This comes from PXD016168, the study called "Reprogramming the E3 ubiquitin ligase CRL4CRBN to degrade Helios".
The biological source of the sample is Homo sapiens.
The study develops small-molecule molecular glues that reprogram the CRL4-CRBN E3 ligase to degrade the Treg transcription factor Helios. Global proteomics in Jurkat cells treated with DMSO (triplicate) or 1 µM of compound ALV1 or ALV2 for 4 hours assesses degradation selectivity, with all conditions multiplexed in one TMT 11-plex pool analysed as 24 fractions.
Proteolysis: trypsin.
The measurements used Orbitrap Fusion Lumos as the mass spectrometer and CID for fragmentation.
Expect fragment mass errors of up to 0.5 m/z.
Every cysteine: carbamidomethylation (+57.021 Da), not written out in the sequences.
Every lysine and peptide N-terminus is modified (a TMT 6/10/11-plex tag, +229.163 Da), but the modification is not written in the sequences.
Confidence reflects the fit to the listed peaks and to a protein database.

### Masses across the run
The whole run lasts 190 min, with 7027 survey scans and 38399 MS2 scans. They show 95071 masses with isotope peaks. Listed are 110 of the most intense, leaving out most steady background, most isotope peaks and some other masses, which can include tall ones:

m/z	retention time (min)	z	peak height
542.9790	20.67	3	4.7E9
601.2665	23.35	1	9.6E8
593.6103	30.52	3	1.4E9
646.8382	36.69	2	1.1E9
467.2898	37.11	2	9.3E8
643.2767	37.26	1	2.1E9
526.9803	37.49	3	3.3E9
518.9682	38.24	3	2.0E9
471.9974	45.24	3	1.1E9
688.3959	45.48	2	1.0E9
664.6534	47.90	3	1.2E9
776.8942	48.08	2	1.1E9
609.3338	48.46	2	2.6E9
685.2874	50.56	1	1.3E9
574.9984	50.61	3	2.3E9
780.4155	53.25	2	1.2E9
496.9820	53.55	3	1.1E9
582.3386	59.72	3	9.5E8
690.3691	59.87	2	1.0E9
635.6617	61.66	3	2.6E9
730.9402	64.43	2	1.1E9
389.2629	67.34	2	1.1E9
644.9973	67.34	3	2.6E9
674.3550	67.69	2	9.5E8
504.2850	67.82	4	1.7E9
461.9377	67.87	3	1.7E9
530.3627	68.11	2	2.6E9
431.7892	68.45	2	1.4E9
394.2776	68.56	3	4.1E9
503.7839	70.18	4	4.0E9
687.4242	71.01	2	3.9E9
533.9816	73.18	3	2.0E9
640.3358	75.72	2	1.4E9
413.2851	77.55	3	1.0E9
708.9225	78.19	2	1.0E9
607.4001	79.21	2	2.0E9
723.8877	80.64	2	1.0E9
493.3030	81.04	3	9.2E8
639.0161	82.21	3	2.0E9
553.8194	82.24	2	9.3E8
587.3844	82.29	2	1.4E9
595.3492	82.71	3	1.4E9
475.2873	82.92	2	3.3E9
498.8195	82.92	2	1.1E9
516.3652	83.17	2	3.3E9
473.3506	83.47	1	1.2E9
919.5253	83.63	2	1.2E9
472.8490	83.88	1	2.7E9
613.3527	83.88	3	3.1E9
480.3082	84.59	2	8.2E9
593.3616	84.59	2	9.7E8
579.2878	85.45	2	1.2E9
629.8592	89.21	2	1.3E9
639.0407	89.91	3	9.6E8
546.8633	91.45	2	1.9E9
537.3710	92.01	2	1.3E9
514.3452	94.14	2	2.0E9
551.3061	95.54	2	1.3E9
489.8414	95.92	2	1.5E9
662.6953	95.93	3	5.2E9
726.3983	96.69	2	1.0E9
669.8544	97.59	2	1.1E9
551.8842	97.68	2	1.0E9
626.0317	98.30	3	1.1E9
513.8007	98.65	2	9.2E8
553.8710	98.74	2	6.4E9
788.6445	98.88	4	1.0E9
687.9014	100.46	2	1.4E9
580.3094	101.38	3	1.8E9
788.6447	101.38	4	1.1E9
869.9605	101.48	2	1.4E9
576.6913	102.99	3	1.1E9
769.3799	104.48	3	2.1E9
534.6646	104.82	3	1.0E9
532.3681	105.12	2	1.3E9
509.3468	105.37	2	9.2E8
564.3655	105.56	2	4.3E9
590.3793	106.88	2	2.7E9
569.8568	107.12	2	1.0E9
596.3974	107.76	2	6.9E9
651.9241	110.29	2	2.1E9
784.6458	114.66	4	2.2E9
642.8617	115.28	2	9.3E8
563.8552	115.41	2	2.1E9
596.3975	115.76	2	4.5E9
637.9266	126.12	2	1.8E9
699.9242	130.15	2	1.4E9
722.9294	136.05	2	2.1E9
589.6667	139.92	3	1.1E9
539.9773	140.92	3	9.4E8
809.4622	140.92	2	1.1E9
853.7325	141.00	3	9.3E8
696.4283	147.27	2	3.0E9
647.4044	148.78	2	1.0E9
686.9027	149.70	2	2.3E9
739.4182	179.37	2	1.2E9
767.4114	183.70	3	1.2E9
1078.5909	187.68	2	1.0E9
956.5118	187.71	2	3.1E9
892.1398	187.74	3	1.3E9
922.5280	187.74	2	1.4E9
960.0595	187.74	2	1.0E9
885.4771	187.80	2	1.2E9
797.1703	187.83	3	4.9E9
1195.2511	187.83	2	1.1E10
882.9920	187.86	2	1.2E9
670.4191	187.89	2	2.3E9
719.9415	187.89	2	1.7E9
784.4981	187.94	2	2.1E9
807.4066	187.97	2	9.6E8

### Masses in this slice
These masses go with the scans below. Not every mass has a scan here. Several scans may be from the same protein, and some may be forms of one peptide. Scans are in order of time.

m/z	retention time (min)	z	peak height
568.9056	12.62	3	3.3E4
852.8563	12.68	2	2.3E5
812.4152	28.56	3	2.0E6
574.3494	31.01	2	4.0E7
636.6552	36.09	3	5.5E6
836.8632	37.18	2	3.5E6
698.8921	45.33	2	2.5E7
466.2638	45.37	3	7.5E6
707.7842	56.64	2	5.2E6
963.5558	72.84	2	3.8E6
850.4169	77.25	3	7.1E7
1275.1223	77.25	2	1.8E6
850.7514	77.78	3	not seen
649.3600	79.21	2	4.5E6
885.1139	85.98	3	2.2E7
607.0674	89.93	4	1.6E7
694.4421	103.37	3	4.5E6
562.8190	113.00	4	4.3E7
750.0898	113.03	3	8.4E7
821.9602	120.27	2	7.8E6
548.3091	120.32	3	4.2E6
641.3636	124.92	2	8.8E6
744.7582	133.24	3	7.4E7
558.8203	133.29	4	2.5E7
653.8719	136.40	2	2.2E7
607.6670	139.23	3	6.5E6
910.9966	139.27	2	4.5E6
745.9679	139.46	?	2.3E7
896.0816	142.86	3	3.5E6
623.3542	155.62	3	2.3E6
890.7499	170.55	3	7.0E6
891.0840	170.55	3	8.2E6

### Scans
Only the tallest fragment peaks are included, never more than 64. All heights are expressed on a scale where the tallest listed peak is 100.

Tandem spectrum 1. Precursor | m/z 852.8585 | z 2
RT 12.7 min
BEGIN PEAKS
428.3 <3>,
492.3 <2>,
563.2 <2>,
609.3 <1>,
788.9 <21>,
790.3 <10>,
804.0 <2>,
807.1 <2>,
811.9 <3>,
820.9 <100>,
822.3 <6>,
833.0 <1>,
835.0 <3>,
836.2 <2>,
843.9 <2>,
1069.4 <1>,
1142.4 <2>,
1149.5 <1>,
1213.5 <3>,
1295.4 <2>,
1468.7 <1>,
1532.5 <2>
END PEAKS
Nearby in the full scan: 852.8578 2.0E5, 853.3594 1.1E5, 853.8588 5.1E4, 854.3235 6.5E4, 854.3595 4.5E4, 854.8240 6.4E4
Candidates:
#1 M[Oxidation]DGSM[Oxidation]PSEMESSR (confidence 85%)
#2 M[Oxidation]DGSMPSEM[Oxidation]ESSR (confidence 5%)
Ion assignments (first sequence): 609.3 [y5]; 1213.5 [y11]; 492.3 [b2]; 843.9 [precursor-H2O++]

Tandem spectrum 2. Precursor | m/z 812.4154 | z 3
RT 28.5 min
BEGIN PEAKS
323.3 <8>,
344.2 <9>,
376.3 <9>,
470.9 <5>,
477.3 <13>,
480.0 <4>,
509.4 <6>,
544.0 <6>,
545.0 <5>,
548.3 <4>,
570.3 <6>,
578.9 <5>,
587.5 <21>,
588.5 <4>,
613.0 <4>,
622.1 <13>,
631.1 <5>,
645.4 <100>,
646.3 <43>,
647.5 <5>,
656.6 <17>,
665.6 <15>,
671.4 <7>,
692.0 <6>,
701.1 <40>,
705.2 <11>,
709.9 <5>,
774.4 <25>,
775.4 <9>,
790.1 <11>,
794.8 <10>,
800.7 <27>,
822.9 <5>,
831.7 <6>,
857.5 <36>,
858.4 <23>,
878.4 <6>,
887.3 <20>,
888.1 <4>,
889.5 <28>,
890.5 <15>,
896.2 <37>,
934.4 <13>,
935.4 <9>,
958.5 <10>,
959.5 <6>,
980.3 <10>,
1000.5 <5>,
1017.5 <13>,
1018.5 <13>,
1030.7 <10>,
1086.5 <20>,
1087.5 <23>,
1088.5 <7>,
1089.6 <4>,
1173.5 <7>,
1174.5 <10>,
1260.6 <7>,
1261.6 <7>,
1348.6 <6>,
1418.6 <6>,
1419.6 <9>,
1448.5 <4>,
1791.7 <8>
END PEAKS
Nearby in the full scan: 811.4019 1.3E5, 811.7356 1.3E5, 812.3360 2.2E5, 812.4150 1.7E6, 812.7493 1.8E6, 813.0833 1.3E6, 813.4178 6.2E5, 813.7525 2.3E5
Candidates:
#1 NPETSVTQSSSAQDEPATK (confidence 99%)
Ion assignments: 376.3 [y1]; 477.3 [y2]; 548.3 [y3]; 645.4 [y4]; 323.3 [y4++]; 774.4 [y5]; 889.5 [y6]; 1017.5 [y7]; 509.4 [y7++]; 790.1 [y13++]; 344.2 [b1]; 570.3 [b3]; 671.4 [b4]; 857.5 [b6]; 958.5 [b7]; 1086.5 [b8]; 1173.5 [b9]; 587.5 [b9++]; 1260.6 [b10]; 1418.6 [b12]; 709.9 [b12++]; 896.2 [b15++]; 980.3 [b17++]; 1030.7 [b18++]; 1000.5 [y7-NH3]; 622.1 [b10-H2O++]; 665.6 [b11-H2O++]; 701.1 [b12-H2O++]; 646.3 [y4 M+1]; 775.4 [y5 M+1]; 858.4 [b6 M+1]; 890.5 [y6 M+1]; 959.5 [b7 M+1]

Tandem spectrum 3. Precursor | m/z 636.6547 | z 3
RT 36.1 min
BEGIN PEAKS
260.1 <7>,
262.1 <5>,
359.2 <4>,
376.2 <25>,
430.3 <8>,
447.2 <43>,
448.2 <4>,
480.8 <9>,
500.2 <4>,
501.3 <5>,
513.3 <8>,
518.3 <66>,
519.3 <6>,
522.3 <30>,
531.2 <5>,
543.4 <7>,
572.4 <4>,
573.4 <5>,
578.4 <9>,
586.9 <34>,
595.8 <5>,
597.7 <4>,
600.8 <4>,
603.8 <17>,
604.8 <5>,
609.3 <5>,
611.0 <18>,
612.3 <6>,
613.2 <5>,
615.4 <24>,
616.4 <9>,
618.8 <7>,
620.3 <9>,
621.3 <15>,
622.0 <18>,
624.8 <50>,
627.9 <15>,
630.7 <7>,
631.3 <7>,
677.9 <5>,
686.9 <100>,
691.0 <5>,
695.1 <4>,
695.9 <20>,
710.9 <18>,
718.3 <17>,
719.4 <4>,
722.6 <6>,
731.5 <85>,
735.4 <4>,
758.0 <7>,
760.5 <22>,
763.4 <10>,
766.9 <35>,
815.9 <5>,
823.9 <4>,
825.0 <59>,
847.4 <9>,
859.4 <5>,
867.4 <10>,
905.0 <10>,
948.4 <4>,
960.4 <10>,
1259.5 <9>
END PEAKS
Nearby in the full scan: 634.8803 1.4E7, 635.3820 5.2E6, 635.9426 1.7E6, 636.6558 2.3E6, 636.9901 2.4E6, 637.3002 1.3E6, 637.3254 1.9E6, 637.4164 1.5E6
Candidates:
#1 EALSNDTTESLAANSR (confidence 99%)
Ion assignments: 262.1 [y2]; 376.2 [y3]; 447.2 [y4]; 518.3 [y5]; 631.3 [y6]; 718.3 [y7]; 847.4 [y8]; 948.4 [y9]; 359.2 [b1]; 430.3 [b2]; 543.4 [b3]; 859.4 [b6]; 960.4 [b7]; 480.8 [b7++]; 531.2 [b8++]; 595.8 [b9++]; 695.9 [b11++]; 731.5 [b12++]; 766.9 [b13++]; 823.9 [b14++]; 867.4 [b15++]; 500.2 [y5-H2O]; 501.3 [y5-NH3]; 612.3 [b4-H2O]; 522.3 [b8-H2O++]; 586.9 [b9-H2O++]; 1259.5 [b10-H2O]; 686.9 [b11-H2O++]; 722.6 [b12-H2O++]; 758.0 [b13-H2O++]; 448.2 [y4 M+1]; 519.3 [y5 M+1]; 719.4 [y7 M+1]

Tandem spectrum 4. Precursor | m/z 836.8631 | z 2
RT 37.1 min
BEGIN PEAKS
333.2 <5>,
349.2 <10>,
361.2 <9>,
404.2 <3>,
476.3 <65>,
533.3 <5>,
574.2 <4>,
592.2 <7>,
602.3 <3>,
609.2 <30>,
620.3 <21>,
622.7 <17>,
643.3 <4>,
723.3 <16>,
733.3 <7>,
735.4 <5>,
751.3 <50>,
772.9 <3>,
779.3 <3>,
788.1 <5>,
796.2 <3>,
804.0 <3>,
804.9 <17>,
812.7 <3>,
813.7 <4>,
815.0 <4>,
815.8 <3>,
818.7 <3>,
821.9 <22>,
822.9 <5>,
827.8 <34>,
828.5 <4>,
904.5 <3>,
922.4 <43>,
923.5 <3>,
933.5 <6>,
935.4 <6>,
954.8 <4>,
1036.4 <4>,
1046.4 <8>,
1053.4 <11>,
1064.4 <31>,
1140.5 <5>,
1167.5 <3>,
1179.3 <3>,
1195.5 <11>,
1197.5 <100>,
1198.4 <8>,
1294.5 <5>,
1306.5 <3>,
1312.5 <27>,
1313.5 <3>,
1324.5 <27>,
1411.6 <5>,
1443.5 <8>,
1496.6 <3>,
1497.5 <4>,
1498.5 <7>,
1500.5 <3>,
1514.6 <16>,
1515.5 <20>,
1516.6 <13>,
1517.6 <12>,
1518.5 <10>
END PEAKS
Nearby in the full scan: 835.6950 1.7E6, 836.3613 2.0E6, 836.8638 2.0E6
Candidates:
#1 MDGSMPSEMESSR (confidence 99%)
Ion assignments: 349.2 [y3]; 609.2 [y5]; 922.4 [y8]; 1053.4 [y9]; 1140.5 [y10]; 1197.5 [y11]; 1312.5 [y12]; 361.2 [b1]; 476.3 [b2]; 533.3 [b3]; 620.3 [b4]; 751.3 [b5]; 935.4 [b7]; 1064.4 [b8]; 1195.5 [b9]; 1324.5 [b10]; 1411.6 [b11]; 1498.5 [b12]; 904.5 [y8-H2O]; 1294.5 [y12-H2O]; 602.3 [b4-H2O]; 733.3 [b5-H2O]; 1046.4 [b8-H2O]; 1306.5 [b10-H2O]; 333.2 [a1]; 723.3 [a5]; 1167.5 [a9]; 827.8 [precursor-H2O++]; 923.5 [y8 M+1]; 1198.4 [y11 M+1]; 1313.5 [y12 M+1]

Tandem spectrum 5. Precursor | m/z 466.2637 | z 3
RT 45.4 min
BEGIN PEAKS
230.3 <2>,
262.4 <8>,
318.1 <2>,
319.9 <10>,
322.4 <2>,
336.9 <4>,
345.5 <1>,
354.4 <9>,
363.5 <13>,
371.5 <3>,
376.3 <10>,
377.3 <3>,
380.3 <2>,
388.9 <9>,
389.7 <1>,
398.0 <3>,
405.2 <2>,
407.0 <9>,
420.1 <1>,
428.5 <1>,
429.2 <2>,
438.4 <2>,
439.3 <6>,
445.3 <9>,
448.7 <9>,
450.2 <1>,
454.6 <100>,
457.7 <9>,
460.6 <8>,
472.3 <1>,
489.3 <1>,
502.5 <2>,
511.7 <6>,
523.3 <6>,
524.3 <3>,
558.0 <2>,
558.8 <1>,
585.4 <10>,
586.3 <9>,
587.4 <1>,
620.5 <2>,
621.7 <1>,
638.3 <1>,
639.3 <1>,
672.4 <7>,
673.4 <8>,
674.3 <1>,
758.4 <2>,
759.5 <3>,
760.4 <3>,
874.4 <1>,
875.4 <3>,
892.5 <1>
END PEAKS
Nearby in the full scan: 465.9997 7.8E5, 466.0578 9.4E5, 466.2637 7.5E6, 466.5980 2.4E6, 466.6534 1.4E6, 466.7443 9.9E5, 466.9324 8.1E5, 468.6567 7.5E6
Candidates:
#1 ELLSSDM[Oxidation]K (confidence 99%)
Ion assignments: 376.3 [y1]; 523.3 [y2]; 262.4 [y2++]; 319.9 [y3++]; 363.5 [y4++]; 407.0 [y5++]; 585.4 [b3]; 672.4 [b4]; 336.9 [b4++]; 759.5 [b5]; 380.3 [b5++]; 354.4 [y4-H2O++]; 502.5 [b7-H2O++]; 454.6 [y6-H2O++ or y6-NH3++]; 460.6 [precursor-H2O+++]; 377.3 [y1 M+1]

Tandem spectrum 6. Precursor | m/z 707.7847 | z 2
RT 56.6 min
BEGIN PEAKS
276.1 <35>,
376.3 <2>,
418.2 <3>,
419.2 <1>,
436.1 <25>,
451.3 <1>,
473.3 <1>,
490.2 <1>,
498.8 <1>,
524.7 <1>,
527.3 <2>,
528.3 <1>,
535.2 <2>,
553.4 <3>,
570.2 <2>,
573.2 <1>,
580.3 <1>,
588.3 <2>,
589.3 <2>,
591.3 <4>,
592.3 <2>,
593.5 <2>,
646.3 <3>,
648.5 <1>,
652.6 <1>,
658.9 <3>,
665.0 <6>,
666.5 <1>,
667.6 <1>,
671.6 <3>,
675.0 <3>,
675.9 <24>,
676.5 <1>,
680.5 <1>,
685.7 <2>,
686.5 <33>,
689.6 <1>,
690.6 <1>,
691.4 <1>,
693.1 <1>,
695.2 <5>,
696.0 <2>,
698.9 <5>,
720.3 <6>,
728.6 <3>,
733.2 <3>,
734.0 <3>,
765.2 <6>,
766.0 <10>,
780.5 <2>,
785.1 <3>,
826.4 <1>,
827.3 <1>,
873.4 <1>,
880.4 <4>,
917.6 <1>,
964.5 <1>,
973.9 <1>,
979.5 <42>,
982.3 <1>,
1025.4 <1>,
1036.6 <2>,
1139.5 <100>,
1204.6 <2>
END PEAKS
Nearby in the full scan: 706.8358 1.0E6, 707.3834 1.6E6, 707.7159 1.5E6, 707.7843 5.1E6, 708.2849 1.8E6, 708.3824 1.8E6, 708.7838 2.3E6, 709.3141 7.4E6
Candidates:
#1 CCGLCVCPC (confidence 99%)
Ion assignments: 276.1 [y2]; 436.1 [y3]; 535.2 [y4]; 695.2 [y5]; 720.3 [b4]; 880.4 [b5]; 979.5 [b6]; 1139.5 [b7]; 418.2 [y3-H2O]; 698.9 [precursor-H2O++]; 419.2 [y3-H2O M+1]; 696.0 [y5 M+1]

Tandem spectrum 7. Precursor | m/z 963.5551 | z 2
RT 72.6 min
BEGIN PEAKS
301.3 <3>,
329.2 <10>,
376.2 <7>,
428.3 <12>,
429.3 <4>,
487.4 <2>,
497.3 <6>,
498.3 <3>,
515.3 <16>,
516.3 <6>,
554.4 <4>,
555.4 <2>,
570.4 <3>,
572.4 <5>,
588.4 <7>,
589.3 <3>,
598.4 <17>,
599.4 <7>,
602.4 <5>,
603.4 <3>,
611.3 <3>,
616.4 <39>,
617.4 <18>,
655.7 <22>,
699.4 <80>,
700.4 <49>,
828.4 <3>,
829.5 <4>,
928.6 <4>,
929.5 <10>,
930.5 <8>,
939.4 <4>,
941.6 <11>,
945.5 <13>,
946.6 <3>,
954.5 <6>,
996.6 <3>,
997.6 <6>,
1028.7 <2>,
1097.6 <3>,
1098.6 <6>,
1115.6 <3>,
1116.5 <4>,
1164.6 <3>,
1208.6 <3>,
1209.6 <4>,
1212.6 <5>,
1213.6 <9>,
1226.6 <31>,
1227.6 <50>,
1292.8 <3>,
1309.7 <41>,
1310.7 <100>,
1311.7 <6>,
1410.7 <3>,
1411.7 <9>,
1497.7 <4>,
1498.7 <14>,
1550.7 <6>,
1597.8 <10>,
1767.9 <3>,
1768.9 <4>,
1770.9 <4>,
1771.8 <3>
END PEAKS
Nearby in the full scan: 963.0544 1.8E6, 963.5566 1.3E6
Candidates:
#1 VVSTPPSVTEPPEK as its M+1 isotope (confidence 99%)
Ion assignments: 376.2 [y1]; 602.4 [y3]; 699.4 [y4]; 828.4 [y5]; 929.5 [y6]; 1028.7 [y7]; 1115.6 [y8]; 1212.6 [y9]; 1309.7 [y10]; 655.7 [y10++]; 1410.7 [y11]; 1497.7 [y12]; 329.2 [b1]; 428.3 [b2]; 515.3 [b3]; 616.4 [b4]; 996.6 [b8]; 1226.6 [b10]; 1098.6 [y8-NH3]; 1292.8 [y10-NH3]; 497.3 [b3-H2O]; 598.4 [b4-H2O]; 1208.6 [b10-H2O]; 1209.6 [b10-NH3]; 301.3 [a1]; 588.4 [a4]; 429.3 [b2 M+1]; 516.3 [b3 M+1]; 617.4 [b4 M+1]

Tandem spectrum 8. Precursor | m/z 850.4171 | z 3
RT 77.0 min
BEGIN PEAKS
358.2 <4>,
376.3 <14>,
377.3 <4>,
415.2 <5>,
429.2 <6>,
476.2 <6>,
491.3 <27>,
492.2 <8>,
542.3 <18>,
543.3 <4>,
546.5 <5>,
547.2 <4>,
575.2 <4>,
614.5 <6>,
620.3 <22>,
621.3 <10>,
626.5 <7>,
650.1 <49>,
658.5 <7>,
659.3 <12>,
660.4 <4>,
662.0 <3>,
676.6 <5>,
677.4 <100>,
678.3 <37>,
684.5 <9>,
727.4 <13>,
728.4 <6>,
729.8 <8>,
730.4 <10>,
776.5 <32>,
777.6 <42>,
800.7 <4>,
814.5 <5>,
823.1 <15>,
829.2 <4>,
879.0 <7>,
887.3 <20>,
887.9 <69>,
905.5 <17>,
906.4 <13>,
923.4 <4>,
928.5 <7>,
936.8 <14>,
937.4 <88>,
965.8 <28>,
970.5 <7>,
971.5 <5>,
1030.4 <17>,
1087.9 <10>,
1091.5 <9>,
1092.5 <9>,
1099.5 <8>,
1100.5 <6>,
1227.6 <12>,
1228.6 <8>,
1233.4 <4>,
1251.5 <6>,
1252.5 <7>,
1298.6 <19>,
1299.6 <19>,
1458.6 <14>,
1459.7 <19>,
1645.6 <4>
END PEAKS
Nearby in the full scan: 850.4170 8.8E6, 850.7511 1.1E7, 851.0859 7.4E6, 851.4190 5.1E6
Candidates:
#1 QALGQGGEEQACWEVGEDK (confidence 99%)
Ion assignments: 376.3 [y1]; 491.3 [y2]; 620.3 [y3]; 677.4 [y4]; 776.5 [y5]; 905.5 [y6]; 1091.5 [y7]; 546.5 [y7++]; 1251.5 [y8]; 662.0 [y9++]; 429.2 [b2]; 542.3 [b3]; 727.4 [b5]; 970.5 [b8]; 1099.5 [b9]; 1227.6 [b10]; 614.5 [b10++]; 1298.6 [b11]; 650.1 [b11++]; 1458.6 [b12]; 729.8 [b12++]; 823.1 [b13++]; 887.9 [b14++]; 937.4 [b15++]; 965.8 [b16++]; 1030.4 [b17++]; 659.3 [y4-H2O]; 377.3 [y1 M+1]; 492.2 [y2 M+1]; 543.3 [b3 M+1]; 621.3 [y3 M+1]; 678.3 [y4 M+1]; 728.4 [b5 M+1]; 971.5 [b8 M+1]; 1100.5 [b9 M+1]; 1228.6 [b10 M+1]; 1299.6 [b11 M+1]

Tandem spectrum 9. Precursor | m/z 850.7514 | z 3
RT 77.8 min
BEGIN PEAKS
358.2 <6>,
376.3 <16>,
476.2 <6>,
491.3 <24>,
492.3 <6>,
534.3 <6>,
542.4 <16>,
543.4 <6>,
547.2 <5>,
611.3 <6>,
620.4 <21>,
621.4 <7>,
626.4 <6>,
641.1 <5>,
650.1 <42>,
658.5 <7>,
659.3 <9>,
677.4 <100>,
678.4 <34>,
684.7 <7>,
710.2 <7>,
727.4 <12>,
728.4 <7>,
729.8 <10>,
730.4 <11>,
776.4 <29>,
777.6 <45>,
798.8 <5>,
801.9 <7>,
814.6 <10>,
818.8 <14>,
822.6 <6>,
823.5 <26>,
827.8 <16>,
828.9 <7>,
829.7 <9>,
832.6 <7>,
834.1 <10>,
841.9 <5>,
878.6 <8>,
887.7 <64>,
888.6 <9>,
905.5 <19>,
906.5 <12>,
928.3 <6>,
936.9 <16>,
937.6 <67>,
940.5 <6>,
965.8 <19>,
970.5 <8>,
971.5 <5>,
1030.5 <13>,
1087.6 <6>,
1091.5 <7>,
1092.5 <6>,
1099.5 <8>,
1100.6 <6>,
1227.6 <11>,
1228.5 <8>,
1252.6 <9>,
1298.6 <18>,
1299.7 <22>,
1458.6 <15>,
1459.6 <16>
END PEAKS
Candidates:
#1 QALGQGGEEQACWEVGEDK as its M+1 isotope (confidence 98%)
Ion assignments: 376.3 [y1]; 491.3 [y2]; 620.4 [y3]; 677.4 [y4]; 776.4 [y5]; 905.5 [y6]; 1091.5 [y7]; 626.4 [y8++]; 358.2 [b1]; 542.4 [b3]; 727.4 [b5]; 970.5 [b8]; 1099.5 [b9]; 1227.6 [b10]; 1298.6 [b11]; 650.1 [b11++]; 1458.6 [b12]; 729.8 [b12++]; 887.7 [b14++]; 936.9 [b15++]; 965.8 [b16++]; 659.3 [y4-H2O]; 878.6 [b14-H2O++]; 492.3 [y2 M+1]; 543.4 [b3 M+1]; 621.4 [y3 M+1]; 678.4 [y4 M+1]; 728.4 [b5 M+1]; 906.5 [y6 M+1]; 971.5 [b8 M+1]; 1100.6 [b9 M+1]; 1228.5 [b10 M+1]; 1459.6 [b12 M+1]

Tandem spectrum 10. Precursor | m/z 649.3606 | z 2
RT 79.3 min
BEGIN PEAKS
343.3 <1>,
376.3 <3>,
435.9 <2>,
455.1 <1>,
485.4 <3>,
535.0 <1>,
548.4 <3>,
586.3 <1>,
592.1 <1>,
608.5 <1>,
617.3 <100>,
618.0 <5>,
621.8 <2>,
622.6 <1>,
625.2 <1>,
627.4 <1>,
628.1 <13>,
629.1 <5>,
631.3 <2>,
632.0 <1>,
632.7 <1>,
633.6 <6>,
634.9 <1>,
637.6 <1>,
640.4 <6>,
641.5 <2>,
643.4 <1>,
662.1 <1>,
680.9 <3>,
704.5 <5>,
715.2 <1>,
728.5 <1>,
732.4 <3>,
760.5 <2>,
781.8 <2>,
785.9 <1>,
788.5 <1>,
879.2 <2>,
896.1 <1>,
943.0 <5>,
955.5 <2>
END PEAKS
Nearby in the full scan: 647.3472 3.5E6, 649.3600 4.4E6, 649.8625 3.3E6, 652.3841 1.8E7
Candidates:
#1 INLAFM[Oxidation]STR (confidence 90%)
Ion assignments: 955.5 [y8]

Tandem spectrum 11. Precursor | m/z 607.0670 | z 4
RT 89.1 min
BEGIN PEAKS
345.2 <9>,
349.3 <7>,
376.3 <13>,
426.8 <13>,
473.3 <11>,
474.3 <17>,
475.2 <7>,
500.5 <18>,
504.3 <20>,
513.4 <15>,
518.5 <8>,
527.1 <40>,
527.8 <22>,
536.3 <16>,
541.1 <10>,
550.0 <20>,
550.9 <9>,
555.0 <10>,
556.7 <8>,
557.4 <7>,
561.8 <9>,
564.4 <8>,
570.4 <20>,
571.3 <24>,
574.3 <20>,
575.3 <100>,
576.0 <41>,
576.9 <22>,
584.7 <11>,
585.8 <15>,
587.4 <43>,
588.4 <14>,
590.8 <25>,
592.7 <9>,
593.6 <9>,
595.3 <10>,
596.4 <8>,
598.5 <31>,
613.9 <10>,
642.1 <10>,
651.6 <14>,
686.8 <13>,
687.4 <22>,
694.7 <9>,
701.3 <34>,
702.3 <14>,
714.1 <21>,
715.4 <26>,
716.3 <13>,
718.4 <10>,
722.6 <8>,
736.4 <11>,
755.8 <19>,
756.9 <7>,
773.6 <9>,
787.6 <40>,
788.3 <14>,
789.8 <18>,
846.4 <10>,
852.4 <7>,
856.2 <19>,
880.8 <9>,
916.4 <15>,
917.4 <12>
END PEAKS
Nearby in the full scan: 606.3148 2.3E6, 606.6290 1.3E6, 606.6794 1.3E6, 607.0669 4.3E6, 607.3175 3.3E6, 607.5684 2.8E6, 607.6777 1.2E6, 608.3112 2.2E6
Candidates:
#1 DQIDSQHYPIFHQLEAVR (confidence 99%)
Ion assignments: 345.2 [y3]; 474.3 [y4]; 587.4 [y5]; 715.4 [y6]; 852.4 [y7]; 556.7 [y9++]; 686.8 [y11++]; 576.0 [y14+++]; 473.3 [b2]; 701.3 [b4]; 788.3 [b5]; 916.4 [b6]; 527.1 [b7++]; 714.1 [b10++]; 787.6 [b11++]; 856.2 [b12++]; 475.2 [y4 M+1]; 588.4 [y5 M+1]; 702.3 [b4 M+1]; 716.3 [y6 M+1]

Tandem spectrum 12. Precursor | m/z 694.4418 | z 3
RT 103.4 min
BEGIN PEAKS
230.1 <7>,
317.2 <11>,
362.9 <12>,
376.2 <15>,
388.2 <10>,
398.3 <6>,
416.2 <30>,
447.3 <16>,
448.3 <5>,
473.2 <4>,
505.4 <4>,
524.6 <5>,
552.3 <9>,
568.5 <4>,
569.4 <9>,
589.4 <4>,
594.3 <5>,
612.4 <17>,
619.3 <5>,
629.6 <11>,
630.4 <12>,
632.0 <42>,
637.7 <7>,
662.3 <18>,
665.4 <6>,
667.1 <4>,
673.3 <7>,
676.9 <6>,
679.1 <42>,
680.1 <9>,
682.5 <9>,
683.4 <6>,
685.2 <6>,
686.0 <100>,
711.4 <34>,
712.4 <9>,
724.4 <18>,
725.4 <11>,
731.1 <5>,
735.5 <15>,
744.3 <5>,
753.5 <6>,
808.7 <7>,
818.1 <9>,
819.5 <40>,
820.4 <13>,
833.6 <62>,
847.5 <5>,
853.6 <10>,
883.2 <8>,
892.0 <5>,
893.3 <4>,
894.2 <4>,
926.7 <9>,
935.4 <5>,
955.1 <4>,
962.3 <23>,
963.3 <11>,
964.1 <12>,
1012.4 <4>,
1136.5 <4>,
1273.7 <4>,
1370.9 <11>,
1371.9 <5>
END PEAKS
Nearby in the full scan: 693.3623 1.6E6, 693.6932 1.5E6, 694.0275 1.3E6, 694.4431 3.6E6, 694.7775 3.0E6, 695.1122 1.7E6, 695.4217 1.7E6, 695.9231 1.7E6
Candidates:
#1 SVPVVPPKPQFAK (confidence 99%)
Ion assignments: 376.2 [y1]; 447.3 [y2]; 819.5 [y5]; 1273.7 [y7]; 1370.9 [y8]; 686.0 [y8++]; 833.6 [y11++]; 883.2 [y12++]; 317.2 [b1]; 416.2 [b2]; 612.4 [b4]; 711.4 [b5]; 632.0 [b8++]; 818.1 [b11++]; 853.6 [b12++]; 398.3 [b2-H2O]; 388.2 [a2]; 735.5 [y9++ or b10-H2O++]; 448.3 [y2 M+1]; 712.4 [b5 M+1]; 820.4 [y5 M+1]; 1371.9 [y8 M+1]

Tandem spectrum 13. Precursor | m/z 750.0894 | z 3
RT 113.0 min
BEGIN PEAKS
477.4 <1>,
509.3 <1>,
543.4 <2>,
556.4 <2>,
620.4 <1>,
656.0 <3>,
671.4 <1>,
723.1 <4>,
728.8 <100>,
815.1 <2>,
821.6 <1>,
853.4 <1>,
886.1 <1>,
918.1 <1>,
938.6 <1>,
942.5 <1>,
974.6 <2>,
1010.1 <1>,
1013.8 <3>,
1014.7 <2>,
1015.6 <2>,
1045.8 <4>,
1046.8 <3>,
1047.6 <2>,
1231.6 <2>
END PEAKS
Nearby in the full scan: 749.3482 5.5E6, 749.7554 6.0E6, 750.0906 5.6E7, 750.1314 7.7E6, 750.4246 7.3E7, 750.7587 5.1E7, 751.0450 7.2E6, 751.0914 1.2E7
Candidates:
#1 ALEQLNGFELAGRPM[Oxidation]K (confidence 90%)
Ion assignments: 974.6 [y15++]; 815.1 [b13++]

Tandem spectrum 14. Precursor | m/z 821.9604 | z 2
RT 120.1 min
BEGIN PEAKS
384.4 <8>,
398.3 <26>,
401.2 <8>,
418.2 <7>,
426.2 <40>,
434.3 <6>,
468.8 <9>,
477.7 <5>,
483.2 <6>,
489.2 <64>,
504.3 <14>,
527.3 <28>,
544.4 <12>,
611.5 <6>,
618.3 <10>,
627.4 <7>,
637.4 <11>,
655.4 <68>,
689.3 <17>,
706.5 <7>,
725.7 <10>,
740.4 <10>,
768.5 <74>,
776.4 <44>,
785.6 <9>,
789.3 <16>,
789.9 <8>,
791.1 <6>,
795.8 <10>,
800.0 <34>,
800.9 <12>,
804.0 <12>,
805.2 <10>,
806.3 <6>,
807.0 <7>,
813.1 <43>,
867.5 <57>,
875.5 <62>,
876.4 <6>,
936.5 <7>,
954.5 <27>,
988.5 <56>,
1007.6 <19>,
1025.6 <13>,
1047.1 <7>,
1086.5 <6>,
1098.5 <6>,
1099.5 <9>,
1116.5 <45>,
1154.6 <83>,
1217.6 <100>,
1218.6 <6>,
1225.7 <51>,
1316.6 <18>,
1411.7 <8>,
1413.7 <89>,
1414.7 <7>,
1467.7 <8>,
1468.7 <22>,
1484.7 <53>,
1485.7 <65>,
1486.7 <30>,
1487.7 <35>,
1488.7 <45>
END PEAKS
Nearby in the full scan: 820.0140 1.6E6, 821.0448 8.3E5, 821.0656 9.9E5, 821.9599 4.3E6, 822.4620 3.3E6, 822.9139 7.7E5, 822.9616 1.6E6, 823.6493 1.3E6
Candidates:
#1 PVTQIVSAEAWGR (confidence 99%)
Ion assignments: 418.2 [y3]; 489.2 [y4]; 618.3 [y5]; 689.3 [y6]; 776.4 [y7]; 875.5 [y8]; 988.5 [y9]; 1116.5 [y10]; 1217.6 [y11]; 1316.6 [y12]; 426.2 [b2]; 527.3 [b3]; 655.4 [b4]; 768.5 [b5]; 867.5 [b6]; 954.5 [b7]; 1025.6 [b8]; 1154.6 [b9]; 1225.7 [b10]; 1411.7 [b11]; 1468.7 [b12]; 401.2 [y3-NH3]; 1098.5 [y10-H2O]; 1099.5 [y10-NH3]; 637.4 [b4-H2O]; 936.5 [b7-H2O]; 1007.6 [b8-H2O]; 398.3 [a2]; 627.4 [a4]; 740.4 [a5]; 813.1 [precursor-H2O++]; 876.4 [y8 M+1]; 1218.6 [y11 M+1]

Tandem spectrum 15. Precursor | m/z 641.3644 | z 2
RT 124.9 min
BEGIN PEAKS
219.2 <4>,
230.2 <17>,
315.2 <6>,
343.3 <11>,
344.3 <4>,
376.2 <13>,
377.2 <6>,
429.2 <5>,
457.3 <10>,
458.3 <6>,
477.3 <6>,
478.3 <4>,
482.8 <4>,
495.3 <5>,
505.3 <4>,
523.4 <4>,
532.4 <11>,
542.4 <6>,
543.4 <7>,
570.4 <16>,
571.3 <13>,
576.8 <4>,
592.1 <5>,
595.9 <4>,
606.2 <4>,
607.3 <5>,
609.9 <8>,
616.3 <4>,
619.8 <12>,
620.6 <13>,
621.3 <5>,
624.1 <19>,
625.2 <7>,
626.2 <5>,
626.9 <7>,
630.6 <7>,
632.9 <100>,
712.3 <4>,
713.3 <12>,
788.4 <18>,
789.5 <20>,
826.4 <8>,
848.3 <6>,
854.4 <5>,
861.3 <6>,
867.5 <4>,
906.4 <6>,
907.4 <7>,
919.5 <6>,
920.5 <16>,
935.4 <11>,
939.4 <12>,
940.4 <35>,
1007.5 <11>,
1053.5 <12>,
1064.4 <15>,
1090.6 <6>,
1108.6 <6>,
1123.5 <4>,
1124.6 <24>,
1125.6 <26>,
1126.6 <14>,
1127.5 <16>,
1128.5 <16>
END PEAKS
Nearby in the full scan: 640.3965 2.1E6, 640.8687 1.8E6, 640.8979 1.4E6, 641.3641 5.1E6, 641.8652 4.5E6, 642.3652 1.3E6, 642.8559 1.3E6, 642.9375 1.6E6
Candidates:
#1 INLAFMSTR (confidence 95%)
Ion assignments: 712.3 [y6]; 939.4 [y8]; 343.3 [b1]; 457.3 [b2]; 570.4 [b3]; 788.4 [b5]; 919.5 [b6]; 477.3 [y4-NH3]; 1090.6 [b8-NH3]; 315.2 [a1]; 429.2 [a2]; 542.4 [a3]

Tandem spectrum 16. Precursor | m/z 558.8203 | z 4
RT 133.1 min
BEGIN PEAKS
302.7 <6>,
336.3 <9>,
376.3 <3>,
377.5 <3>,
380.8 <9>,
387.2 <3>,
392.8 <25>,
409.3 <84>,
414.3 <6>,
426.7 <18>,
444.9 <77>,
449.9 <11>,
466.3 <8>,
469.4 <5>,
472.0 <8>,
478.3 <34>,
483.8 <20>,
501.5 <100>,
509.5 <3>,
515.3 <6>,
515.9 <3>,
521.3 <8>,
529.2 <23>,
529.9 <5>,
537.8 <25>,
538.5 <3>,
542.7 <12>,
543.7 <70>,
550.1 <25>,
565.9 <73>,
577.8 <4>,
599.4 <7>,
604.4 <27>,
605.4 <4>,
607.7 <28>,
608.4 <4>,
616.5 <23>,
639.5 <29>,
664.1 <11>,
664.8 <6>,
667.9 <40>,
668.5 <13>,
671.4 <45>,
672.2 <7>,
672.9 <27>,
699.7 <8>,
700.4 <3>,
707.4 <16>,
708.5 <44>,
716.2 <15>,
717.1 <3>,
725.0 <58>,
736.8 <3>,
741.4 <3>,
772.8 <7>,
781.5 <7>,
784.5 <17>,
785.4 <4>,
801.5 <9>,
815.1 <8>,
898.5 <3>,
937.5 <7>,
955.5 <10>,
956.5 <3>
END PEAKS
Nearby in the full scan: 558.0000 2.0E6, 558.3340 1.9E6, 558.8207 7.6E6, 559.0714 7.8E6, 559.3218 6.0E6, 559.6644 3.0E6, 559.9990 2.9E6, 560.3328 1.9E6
Candidates:
#1 ALEQLNGFELAGRPMK (confidence 99%)
Ion assignments: 376.3 [y1]; 604.4 [y3]; 380.8 [y4++]; 409.3 [y5++]; 444.9 [y6++]; 501.5 [y7++]; 565.9 [y8++]; 639.5 [y9++]; 426.7 [y9+++]; 667.9 [y10++]; 725.0 [y11++]; 483.8 [y11+++]; 781.5 [y12++]; 521.3 [y12+++]; 414.3 [b2]; 671.4 [b4]; 784.5 [b5]; 898.5 [b6]; 955.5 [b7]; 616.5 [b9++]; 672.9 [b10++]; 708.5 [b11++]; 815.1 [b13++]; 937.5 [b7-H2O]; 542.7 [b8-H2O++]; 664.1 [b10-H2O++]; 515.3 [a3]; 605.4 [y3 M+1]; 672.2 [b4 M+1]; 785.4 [b5 M+1]; 956.5 [b7 M+1]

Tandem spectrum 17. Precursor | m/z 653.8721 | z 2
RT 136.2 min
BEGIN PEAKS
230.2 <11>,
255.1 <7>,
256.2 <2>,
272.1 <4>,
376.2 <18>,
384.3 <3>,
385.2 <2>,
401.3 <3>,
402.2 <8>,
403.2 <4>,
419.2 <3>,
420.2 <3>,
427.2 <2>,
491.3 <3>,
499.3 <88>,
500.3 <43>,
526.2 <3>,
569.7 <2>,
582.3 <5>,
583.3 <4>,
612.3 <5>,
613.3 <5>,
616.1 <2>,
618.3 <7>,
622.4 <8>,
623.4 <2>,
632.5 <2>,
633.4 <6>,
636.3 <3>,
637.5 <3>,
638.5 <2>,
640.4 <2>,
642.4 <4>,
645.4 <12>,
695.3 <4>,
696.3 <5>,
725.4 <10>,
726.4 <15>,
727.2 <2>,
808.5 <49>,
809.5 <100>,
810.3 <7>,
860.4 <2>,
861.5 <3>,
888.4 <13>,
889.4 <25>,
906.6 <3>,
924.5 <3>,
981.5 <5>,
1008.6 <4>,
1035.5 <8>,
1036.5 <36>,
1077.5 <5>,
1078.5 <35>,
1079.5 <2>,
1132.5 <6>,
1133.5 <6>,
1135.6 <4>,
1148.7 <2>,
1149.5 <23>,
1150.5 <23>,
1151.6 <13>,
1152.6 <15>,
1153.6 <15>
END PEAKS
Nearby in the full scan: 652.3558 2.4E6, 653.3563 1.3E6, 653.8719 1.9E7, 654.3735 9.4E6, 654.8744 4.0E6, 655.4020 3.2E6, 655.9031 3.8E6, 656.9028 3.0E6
Candidates:
#1 PGDLLYFPR (confidence 99%)
Ion assignments: 272.1 [y2]; 419.2 [y3]; 582.3 [y4]; 695.3 [y5]; 808.5 [y6]; 384.3 [b2]; 499.3 [b3]; 612.3 [b4]; 725.4 [b5]; 888.4 [b6]; 1035.5 [b7]; 1132.5 [b8]; 255.1 [y2-NH3]; 402.2 [y3-NH3]

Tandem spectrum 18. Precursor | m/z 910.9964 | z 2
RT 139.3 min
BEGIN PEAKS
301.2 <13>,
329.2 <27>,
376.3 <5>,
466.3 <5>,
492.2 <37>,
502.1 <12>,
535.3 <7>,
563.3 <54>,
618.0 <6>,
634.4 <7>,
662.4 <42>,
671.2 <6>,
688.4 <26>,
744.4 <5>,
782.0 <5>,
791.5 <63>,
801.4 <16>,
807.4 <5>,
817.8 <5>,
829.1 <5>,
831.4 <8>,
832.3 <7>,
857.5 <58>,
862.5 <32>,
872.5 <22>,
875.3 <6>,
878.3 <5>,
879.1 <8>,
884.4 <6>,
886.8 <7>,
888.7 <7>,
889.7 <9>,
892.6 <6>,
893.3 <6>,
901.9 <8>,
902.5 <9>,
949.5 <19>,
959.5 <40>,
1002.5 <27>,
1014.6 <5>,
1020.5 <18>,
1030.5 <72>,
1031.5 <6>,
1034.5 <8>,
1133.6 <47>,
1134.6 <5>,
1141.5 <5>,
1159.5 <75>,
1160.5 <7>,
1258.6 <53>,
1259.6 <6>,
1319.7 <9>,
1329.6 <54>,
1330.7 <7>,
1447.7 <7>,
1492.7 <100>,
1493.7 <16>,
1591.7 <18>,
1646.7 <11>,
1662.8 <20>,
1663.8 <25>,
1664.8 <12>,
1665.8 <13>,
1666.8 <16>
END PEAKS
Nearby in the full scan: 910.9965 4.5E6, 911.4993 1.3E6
Candidates:
#1 VYAVEASAIWQQAR (confidence 99%)
Ion assignments: 502.1 [y4]; 688.4 [y5]; 801.4 [y6]; 872.5 [y7]; 959.5 [y8]; 1030.5 [y9]; 1159.5 [y10]; 1258.6 [y11]; 1329.6 [y12]; 1492.7 [y13]; 329.2 [b1]; 492.2 [b2]; 563.3 [b3]; 662.4 [b4]; 791.5 [b5]; 862.5 [b6]; 949.5 [b7]; 1020.5 [b8]; 1133.6 [b9]; 1319.7 [b10]; 1447.7 [b11]; 1646.7 [b13]; 1141.5 [y10-H2O]; 1002.5 [b8-H2O]; 301.2 [a1]; 535.3 [a3]; 634.4 [a4]; 901.9 [precursor-H2O++]; 1031.5 [y9 M+1]; 1134.6 [b9 M+1]; 1160.5 [y10 M+1]; 1259.6 [y11 M+1]; 1330.7 [y12 M+1]; 1493.7 [y13 M+1]

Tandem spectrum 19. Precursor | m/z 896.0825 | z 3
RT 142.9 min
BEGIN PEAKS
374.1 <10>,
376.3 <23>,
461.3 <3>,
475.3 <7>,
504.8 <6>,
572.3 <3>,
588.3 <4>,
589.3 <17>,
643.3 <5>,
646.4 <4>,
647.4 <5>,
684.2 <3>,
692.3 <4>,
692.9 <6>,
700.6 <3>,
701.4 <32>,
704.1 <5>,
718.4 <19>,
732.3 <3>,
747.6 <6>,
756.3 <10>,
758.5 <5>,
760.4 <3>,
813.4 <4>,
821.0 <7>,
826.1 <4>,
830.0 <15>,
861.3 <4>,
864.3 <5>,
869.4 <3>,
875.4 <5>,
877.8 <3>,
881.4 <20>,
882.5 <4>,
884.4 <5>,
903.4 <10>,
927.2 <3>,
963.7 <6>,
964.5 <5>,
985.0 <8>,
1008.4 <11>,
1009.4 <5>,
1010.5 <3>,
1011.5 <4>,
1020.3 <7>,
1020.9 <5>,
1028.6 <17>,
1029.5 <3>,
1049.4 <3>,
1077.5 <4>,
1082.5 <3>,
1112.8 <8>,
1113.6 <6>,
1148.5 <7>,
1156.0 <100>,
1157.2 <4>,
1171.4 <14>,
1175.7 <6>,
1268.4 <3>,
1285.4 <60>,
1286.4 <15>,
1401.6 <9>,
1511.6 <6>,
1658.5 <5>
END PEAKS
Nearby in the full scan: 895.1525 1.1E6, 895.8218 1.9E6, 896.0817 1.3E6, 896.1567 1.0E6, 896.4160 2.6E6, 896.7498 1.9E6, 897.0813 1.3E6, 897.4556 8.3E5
Candidates:
#1 EEEDEM[Oxidation]YNPEFFYENVK (confidence 99%)
Ion assignments: 376.3 [y1]; 475.3 [y2]; 589.3 [y3]; 718.4 [y4]; 881.4 [y5]; 1028.6 [y6]; 1175.7 [y7]; 588.3 [y7++]; 1401.6 [y9]; 701.4 [y9++]; 758.5 [y10++]; 732.3 [b4]; 861.3 [b5]; 1008.4 [b6]; 1171.4 [b7]; 1285.4 [b8]; 643.3 [b8++]; 1511.6 [b10]; 756.3 [b10++]; 1658.5 [b11]; 830.0 [b11++]; 903.4 [b12++]; 985.0 [b13++]; 1049.4 [b14++]; 1156.0 [b16++]; 572.3 [y3-NH3]; 1011.5 [y6-NH3]; 882.5 [y5 M+1]; 1009.4 [b6 M+1]; 1029.5 [y6 M+1]; 1286.4 [b8 M+1]

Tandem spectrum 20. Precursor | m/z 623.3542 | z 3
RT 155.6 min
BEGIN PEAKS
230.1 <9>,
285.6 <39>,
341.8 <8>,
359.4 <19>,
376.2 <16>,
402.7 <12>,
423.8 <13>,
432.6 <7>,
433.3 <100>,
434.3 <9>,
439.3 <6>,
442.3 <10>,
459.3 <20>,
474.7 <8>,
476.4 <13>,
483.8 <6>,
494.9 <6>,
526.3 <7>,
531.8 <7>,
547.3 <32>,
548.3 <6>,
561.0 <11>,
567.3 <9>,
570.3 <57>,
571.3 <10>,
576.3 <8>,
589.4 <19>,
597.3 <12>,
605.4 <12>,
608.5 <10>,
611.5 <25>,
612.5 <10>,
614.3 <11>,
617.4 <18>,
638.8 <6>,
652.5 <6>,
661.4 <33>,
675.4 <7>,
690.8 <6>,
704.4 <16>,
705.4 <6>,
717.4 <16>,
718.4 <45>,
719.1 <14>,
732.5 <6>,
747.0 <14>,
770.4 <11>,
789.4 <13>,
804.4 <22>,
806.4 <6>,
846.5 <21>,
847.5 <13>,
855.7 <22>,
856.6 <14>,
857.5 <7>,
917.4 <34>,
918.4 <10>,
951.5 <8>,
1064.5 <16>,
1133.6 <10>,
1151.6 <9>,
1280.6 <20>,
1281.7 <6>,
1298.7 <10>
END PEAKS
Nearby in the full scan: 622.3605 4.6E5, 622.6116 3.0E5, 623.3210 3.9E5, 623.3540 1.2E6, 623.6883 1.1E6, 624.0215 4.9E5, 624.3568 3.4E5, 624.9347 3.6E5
Candidates:
#1 VLFEQAFSFHGK (confidence 99%)
Ion assignments: 376.2 [y1]; 433.3 [y2]; 570.3 [y3]; 285.6 [y3++]; 717.4 [y4]; 804.4 [y5]; 402.7 [y5++]; 951.5 [y6]; 770.4 [y11++]; 442.3 [b2]; 589.4 [b3]; 846.5 [b5]; 423.8 [b5++]; 917.4 [b6]; 459.3 [b6++]; 1064.5 [b7]; 1151.6 [b8]; 1298.7 [b9]; 747.0 [b11++]; 476.4 [y6++ or y10+++]; 718.4 [b4 or b10++]; 1133.6 [b8-H2O or y8-NH3]; 617.4 [precursor-H2O+++]; 434.3 [y2 M+1]; 571.3 [y3 M+1]; 847.5 [b5 M+1]; 918.4 [b6 M+1]

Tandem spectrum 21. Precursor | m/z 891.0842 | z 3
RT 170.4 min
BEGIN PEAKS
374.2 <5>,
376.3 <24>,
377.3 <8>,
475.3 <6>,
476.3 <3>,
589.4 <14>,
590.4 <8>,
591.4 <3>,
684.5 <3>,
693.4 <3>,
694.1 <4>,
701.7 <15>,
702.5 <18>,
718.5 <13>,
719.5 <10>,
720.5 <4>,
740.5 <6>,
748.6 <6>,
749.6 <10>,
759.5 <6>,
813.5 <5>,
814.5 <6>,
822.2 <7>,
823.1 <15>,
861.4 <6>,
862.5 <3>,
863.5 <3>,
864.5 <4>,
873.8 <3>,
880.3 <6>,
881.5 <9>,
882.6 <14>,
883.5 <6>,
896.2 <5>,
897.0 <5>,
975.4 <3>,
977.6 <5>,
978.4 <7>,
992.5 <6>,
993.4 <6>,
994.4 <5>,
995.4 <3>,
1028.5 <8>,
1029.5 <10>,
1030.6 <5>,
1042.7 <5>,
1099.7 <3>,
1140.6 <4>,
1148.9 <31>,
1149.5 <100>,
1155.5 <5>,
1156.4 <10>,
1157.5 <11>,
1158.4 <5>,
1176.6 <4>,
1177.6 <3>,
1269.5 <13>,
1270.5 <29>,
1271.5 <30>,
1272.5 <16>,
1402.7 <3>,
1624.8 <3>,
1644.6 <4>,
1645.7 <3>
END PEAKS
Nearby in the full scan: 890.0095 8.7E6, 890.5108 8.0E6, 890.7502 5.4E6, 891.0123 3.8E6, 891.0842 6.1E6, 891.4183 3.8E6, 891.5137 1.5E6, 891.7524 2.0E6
Candidates:
#1 EEEDEMYNPEFFYENVK as its M+1 isotope (confidence 90%)
#2 EEEDEMYN[Deamidated]PEFFYENVK (confidence 5%)
Ion assignments (first sequence): 376.3 [y1]; 475.3 [y2]; 589.4 [y3]; 718.5 [y4]; 881.5 [y5]; 1028.5 [y6]; 701.7 [y9++]; 1156.4 [y16++]; 861.4 [b5]; 992.5 [b6]; 1155.5 [b7]; 1269.5 [b8]; 864.5 [y5-NH3]; 749.6 [y10-H2O++]; 377.3 [y1 M+1]; 862.5 [b5 M+1]

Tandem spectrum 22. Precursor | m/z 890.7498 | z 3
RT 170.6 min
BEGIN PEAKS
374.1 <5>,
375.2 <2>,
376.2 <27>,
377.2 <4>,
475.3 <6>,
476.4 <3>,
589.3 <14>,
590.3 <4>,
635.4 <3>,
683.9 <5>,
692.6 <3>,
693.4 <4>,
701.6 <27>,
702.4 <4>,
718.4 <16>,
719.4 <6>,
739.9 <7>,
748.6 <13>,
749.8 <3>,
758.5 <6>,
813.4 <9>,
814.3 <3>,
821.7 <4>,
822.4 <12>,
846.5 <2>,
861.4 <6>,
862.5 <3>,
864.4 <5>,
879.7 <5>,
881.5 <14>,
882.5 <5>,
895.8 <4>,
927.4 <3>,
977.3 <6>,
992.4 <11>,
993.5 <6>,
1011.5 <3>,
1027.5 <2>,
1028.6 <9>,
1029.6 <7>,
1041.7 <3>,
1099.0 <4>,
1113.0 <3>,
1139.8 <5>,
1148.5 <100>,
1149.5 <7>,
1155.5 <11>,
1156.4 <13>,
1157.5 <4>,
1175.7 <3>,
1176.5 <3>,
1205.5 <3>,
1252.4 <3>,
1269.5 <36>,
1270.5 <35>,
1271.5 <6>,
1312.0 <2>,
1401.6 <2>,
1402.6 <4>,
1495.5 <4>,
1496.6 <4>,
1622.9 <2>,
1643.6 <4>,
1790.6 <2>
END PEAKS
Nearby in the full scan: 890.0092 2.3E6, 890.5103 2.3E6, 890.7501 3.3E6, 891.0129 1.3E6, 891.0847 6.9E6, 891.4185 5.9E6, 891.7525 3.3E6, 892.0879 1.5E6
Compared with scan 19, this peptide measures about 16.00 Da lighter. Shared peaks include that scan's y3, y4, y5, y6, y7, y9, y9++ and y10++. Shifted by that mass, divided by the ion's charge: that scan's b6 to 992.4, b7 to 1155.5, b8 to 1269.5, b8++ to 635.4, b10 to 1495.5.
Candidates:
#1 EEEDEMYNPEFFYENVK (confidence 99%)
Ion assignments: 376.2 [y1]; 475.3 [y2]; 589.3 [y3]; 718.4 [y4]; 881.5 [y5]; 1028.6 [y6]; 1175.7 [y7]; 1401.6 [y9]; 701.6 [y9++]; 758.5 [y10++]; 1027.5 [y14++]; 1156.4 [y16++]; 861.4 [b5]; 992.4 [b6]; 1155.5 [b7]; 1269.5 [b8]; 635.4 [b8++]; 683.9 [b9++]; 1495.5 [b10]; 748.6 [b10++]; 821.7 [b11++]; 1011.5 [y6-NH3]; 377.2 [y1 M+1]; 590.3 [y3 M+1]; 719.4 [y4 M+1]; 862.5 [b5 M+1]; 882.5 [y5 M+1]; 993.5 [b6 M+1]; 1029.6 [y6 M+1]; 1270.5 [b8 M+1]; 1496.6 [b10 M+1]

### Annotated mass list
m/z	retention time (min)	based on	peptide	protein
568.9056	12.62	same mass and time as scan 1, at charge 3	M[Oxidation]DGSM[Oxidation]PSEMESSR (site uncertain)	MIA2 (or a close relative)
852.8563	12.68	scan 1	M[Oxidation]DGSM[Oxidation]PSEMESSR (site uncertain)	MIA2 (or a close relative)
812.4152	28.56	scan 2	NPETSVTQSSSAQDEPATK	CWC22
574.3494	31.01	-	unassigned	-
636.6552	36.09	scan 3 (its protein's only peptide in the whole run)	EALSNDTTESLAANSR	ZNF839 (or a close relative) (rests on one peptide)
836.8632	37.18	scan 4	MDGSMPSEMESSR	MIA2 (or a close relative)
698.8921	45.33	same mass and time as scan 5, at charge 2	ELLSSDM[Oxidation]K	RIOX2
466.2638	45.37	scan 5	ELLSSDM[Oxidation]K	RIOX2
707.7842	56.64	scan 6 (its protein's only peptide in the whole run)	CCGLCVCPC	SNAP23 (rests on one peptide)
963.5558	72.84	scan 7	VVSTPPSVTEPPEK as its M+1 isotope	AKAP1
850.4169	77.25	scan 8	QALGQGGEEQACWEVGEDK	ARHGAP30
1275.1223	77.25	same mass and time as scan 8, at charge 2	QALGQGGEEQACWEVGEDK	ARHGAP30
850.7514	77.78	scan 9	QALGQGGEEQACWEVGEDK as its M+1 isotope	ARHGAP30
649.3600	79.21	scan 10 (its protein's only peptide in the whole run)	INLAFM[Oxidation]STR	ATG13 (rests on one peptide)
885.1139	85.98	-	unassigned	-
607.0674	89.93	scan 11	DQIDSQHYPIFHQLEAVR	FARS2
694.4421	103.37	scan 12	SVPVVPPKPQFAK	ARHGAP30
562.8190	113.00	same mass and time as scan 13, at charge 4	ALEQLNGFELAGRPM[Oxidation]K	RBM39
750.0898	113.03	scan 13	ALEQLNGFELAGRPM[Oxidation]K	RBM39
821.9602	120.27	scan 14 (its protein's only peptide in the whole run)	PVTQIVSAEAWGR	TRB (or a close relative) (rests on one peptide)
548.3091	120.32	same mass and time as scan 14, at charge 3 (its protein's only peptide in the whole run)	PVTQIVSAEAWGR	TRB (or a close relative) (rests on one peptide)
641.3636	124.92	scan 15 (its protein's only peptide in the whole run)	INLAFMSTR	ATG13 (rests on one peptide)
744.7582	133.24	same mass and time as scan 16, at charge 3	ALEQLNGFELAGRPMK	RBM39
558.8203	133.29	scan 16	ALEQLNGFELAGRPMK	RBM39
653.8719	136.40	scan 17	PGDLLYFPR	RIOX2 (or a close relative)
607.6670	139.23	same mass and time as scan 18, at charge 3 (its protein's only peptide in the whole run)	VYAVEASAIWQQAR	PRMT6 (rests on one peptide)
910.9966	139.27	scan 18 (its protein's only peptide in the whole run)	VYAVEASAIWQQAR	PRMT6 (rests on one peptide)
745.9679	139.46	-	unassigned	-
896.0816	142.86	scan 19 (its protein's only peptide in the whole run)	EEEDEM[Oxidation]YNPEFFYENVK	SNRNP48 (rests on one peptide)
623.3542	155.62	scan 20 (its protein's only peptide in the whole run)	VLFEQAFSFHGK	RCOR1 (or a close relative) (rests on one peptide)
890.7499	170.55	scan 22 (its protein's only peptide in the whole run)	EEEDEMYNPEFFYENVK	SNRNP48 (rests on one peptide)
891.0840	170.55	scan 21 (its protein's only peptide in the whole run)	EEEDEMYNPEFFYENVK as its M+1 isotope	SNRNP48 (rests on one peptide)

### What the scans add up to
- Scans 5 and 17: 2 peptides of Ribosomal oxygenase 2 (RIOX2, Q8IUF8). These scans cover residues 228-236 and 324-331 of its 465 residues. 1 of the peptides could also come from a close relative.
- Scans 8, 9 and 12: 2 peptides of Rho GTPase-activating protein 30 (ARHGAP30, Q7Z6I6). These scans cover residues 643-661 and 936-948 of its 1101 residues.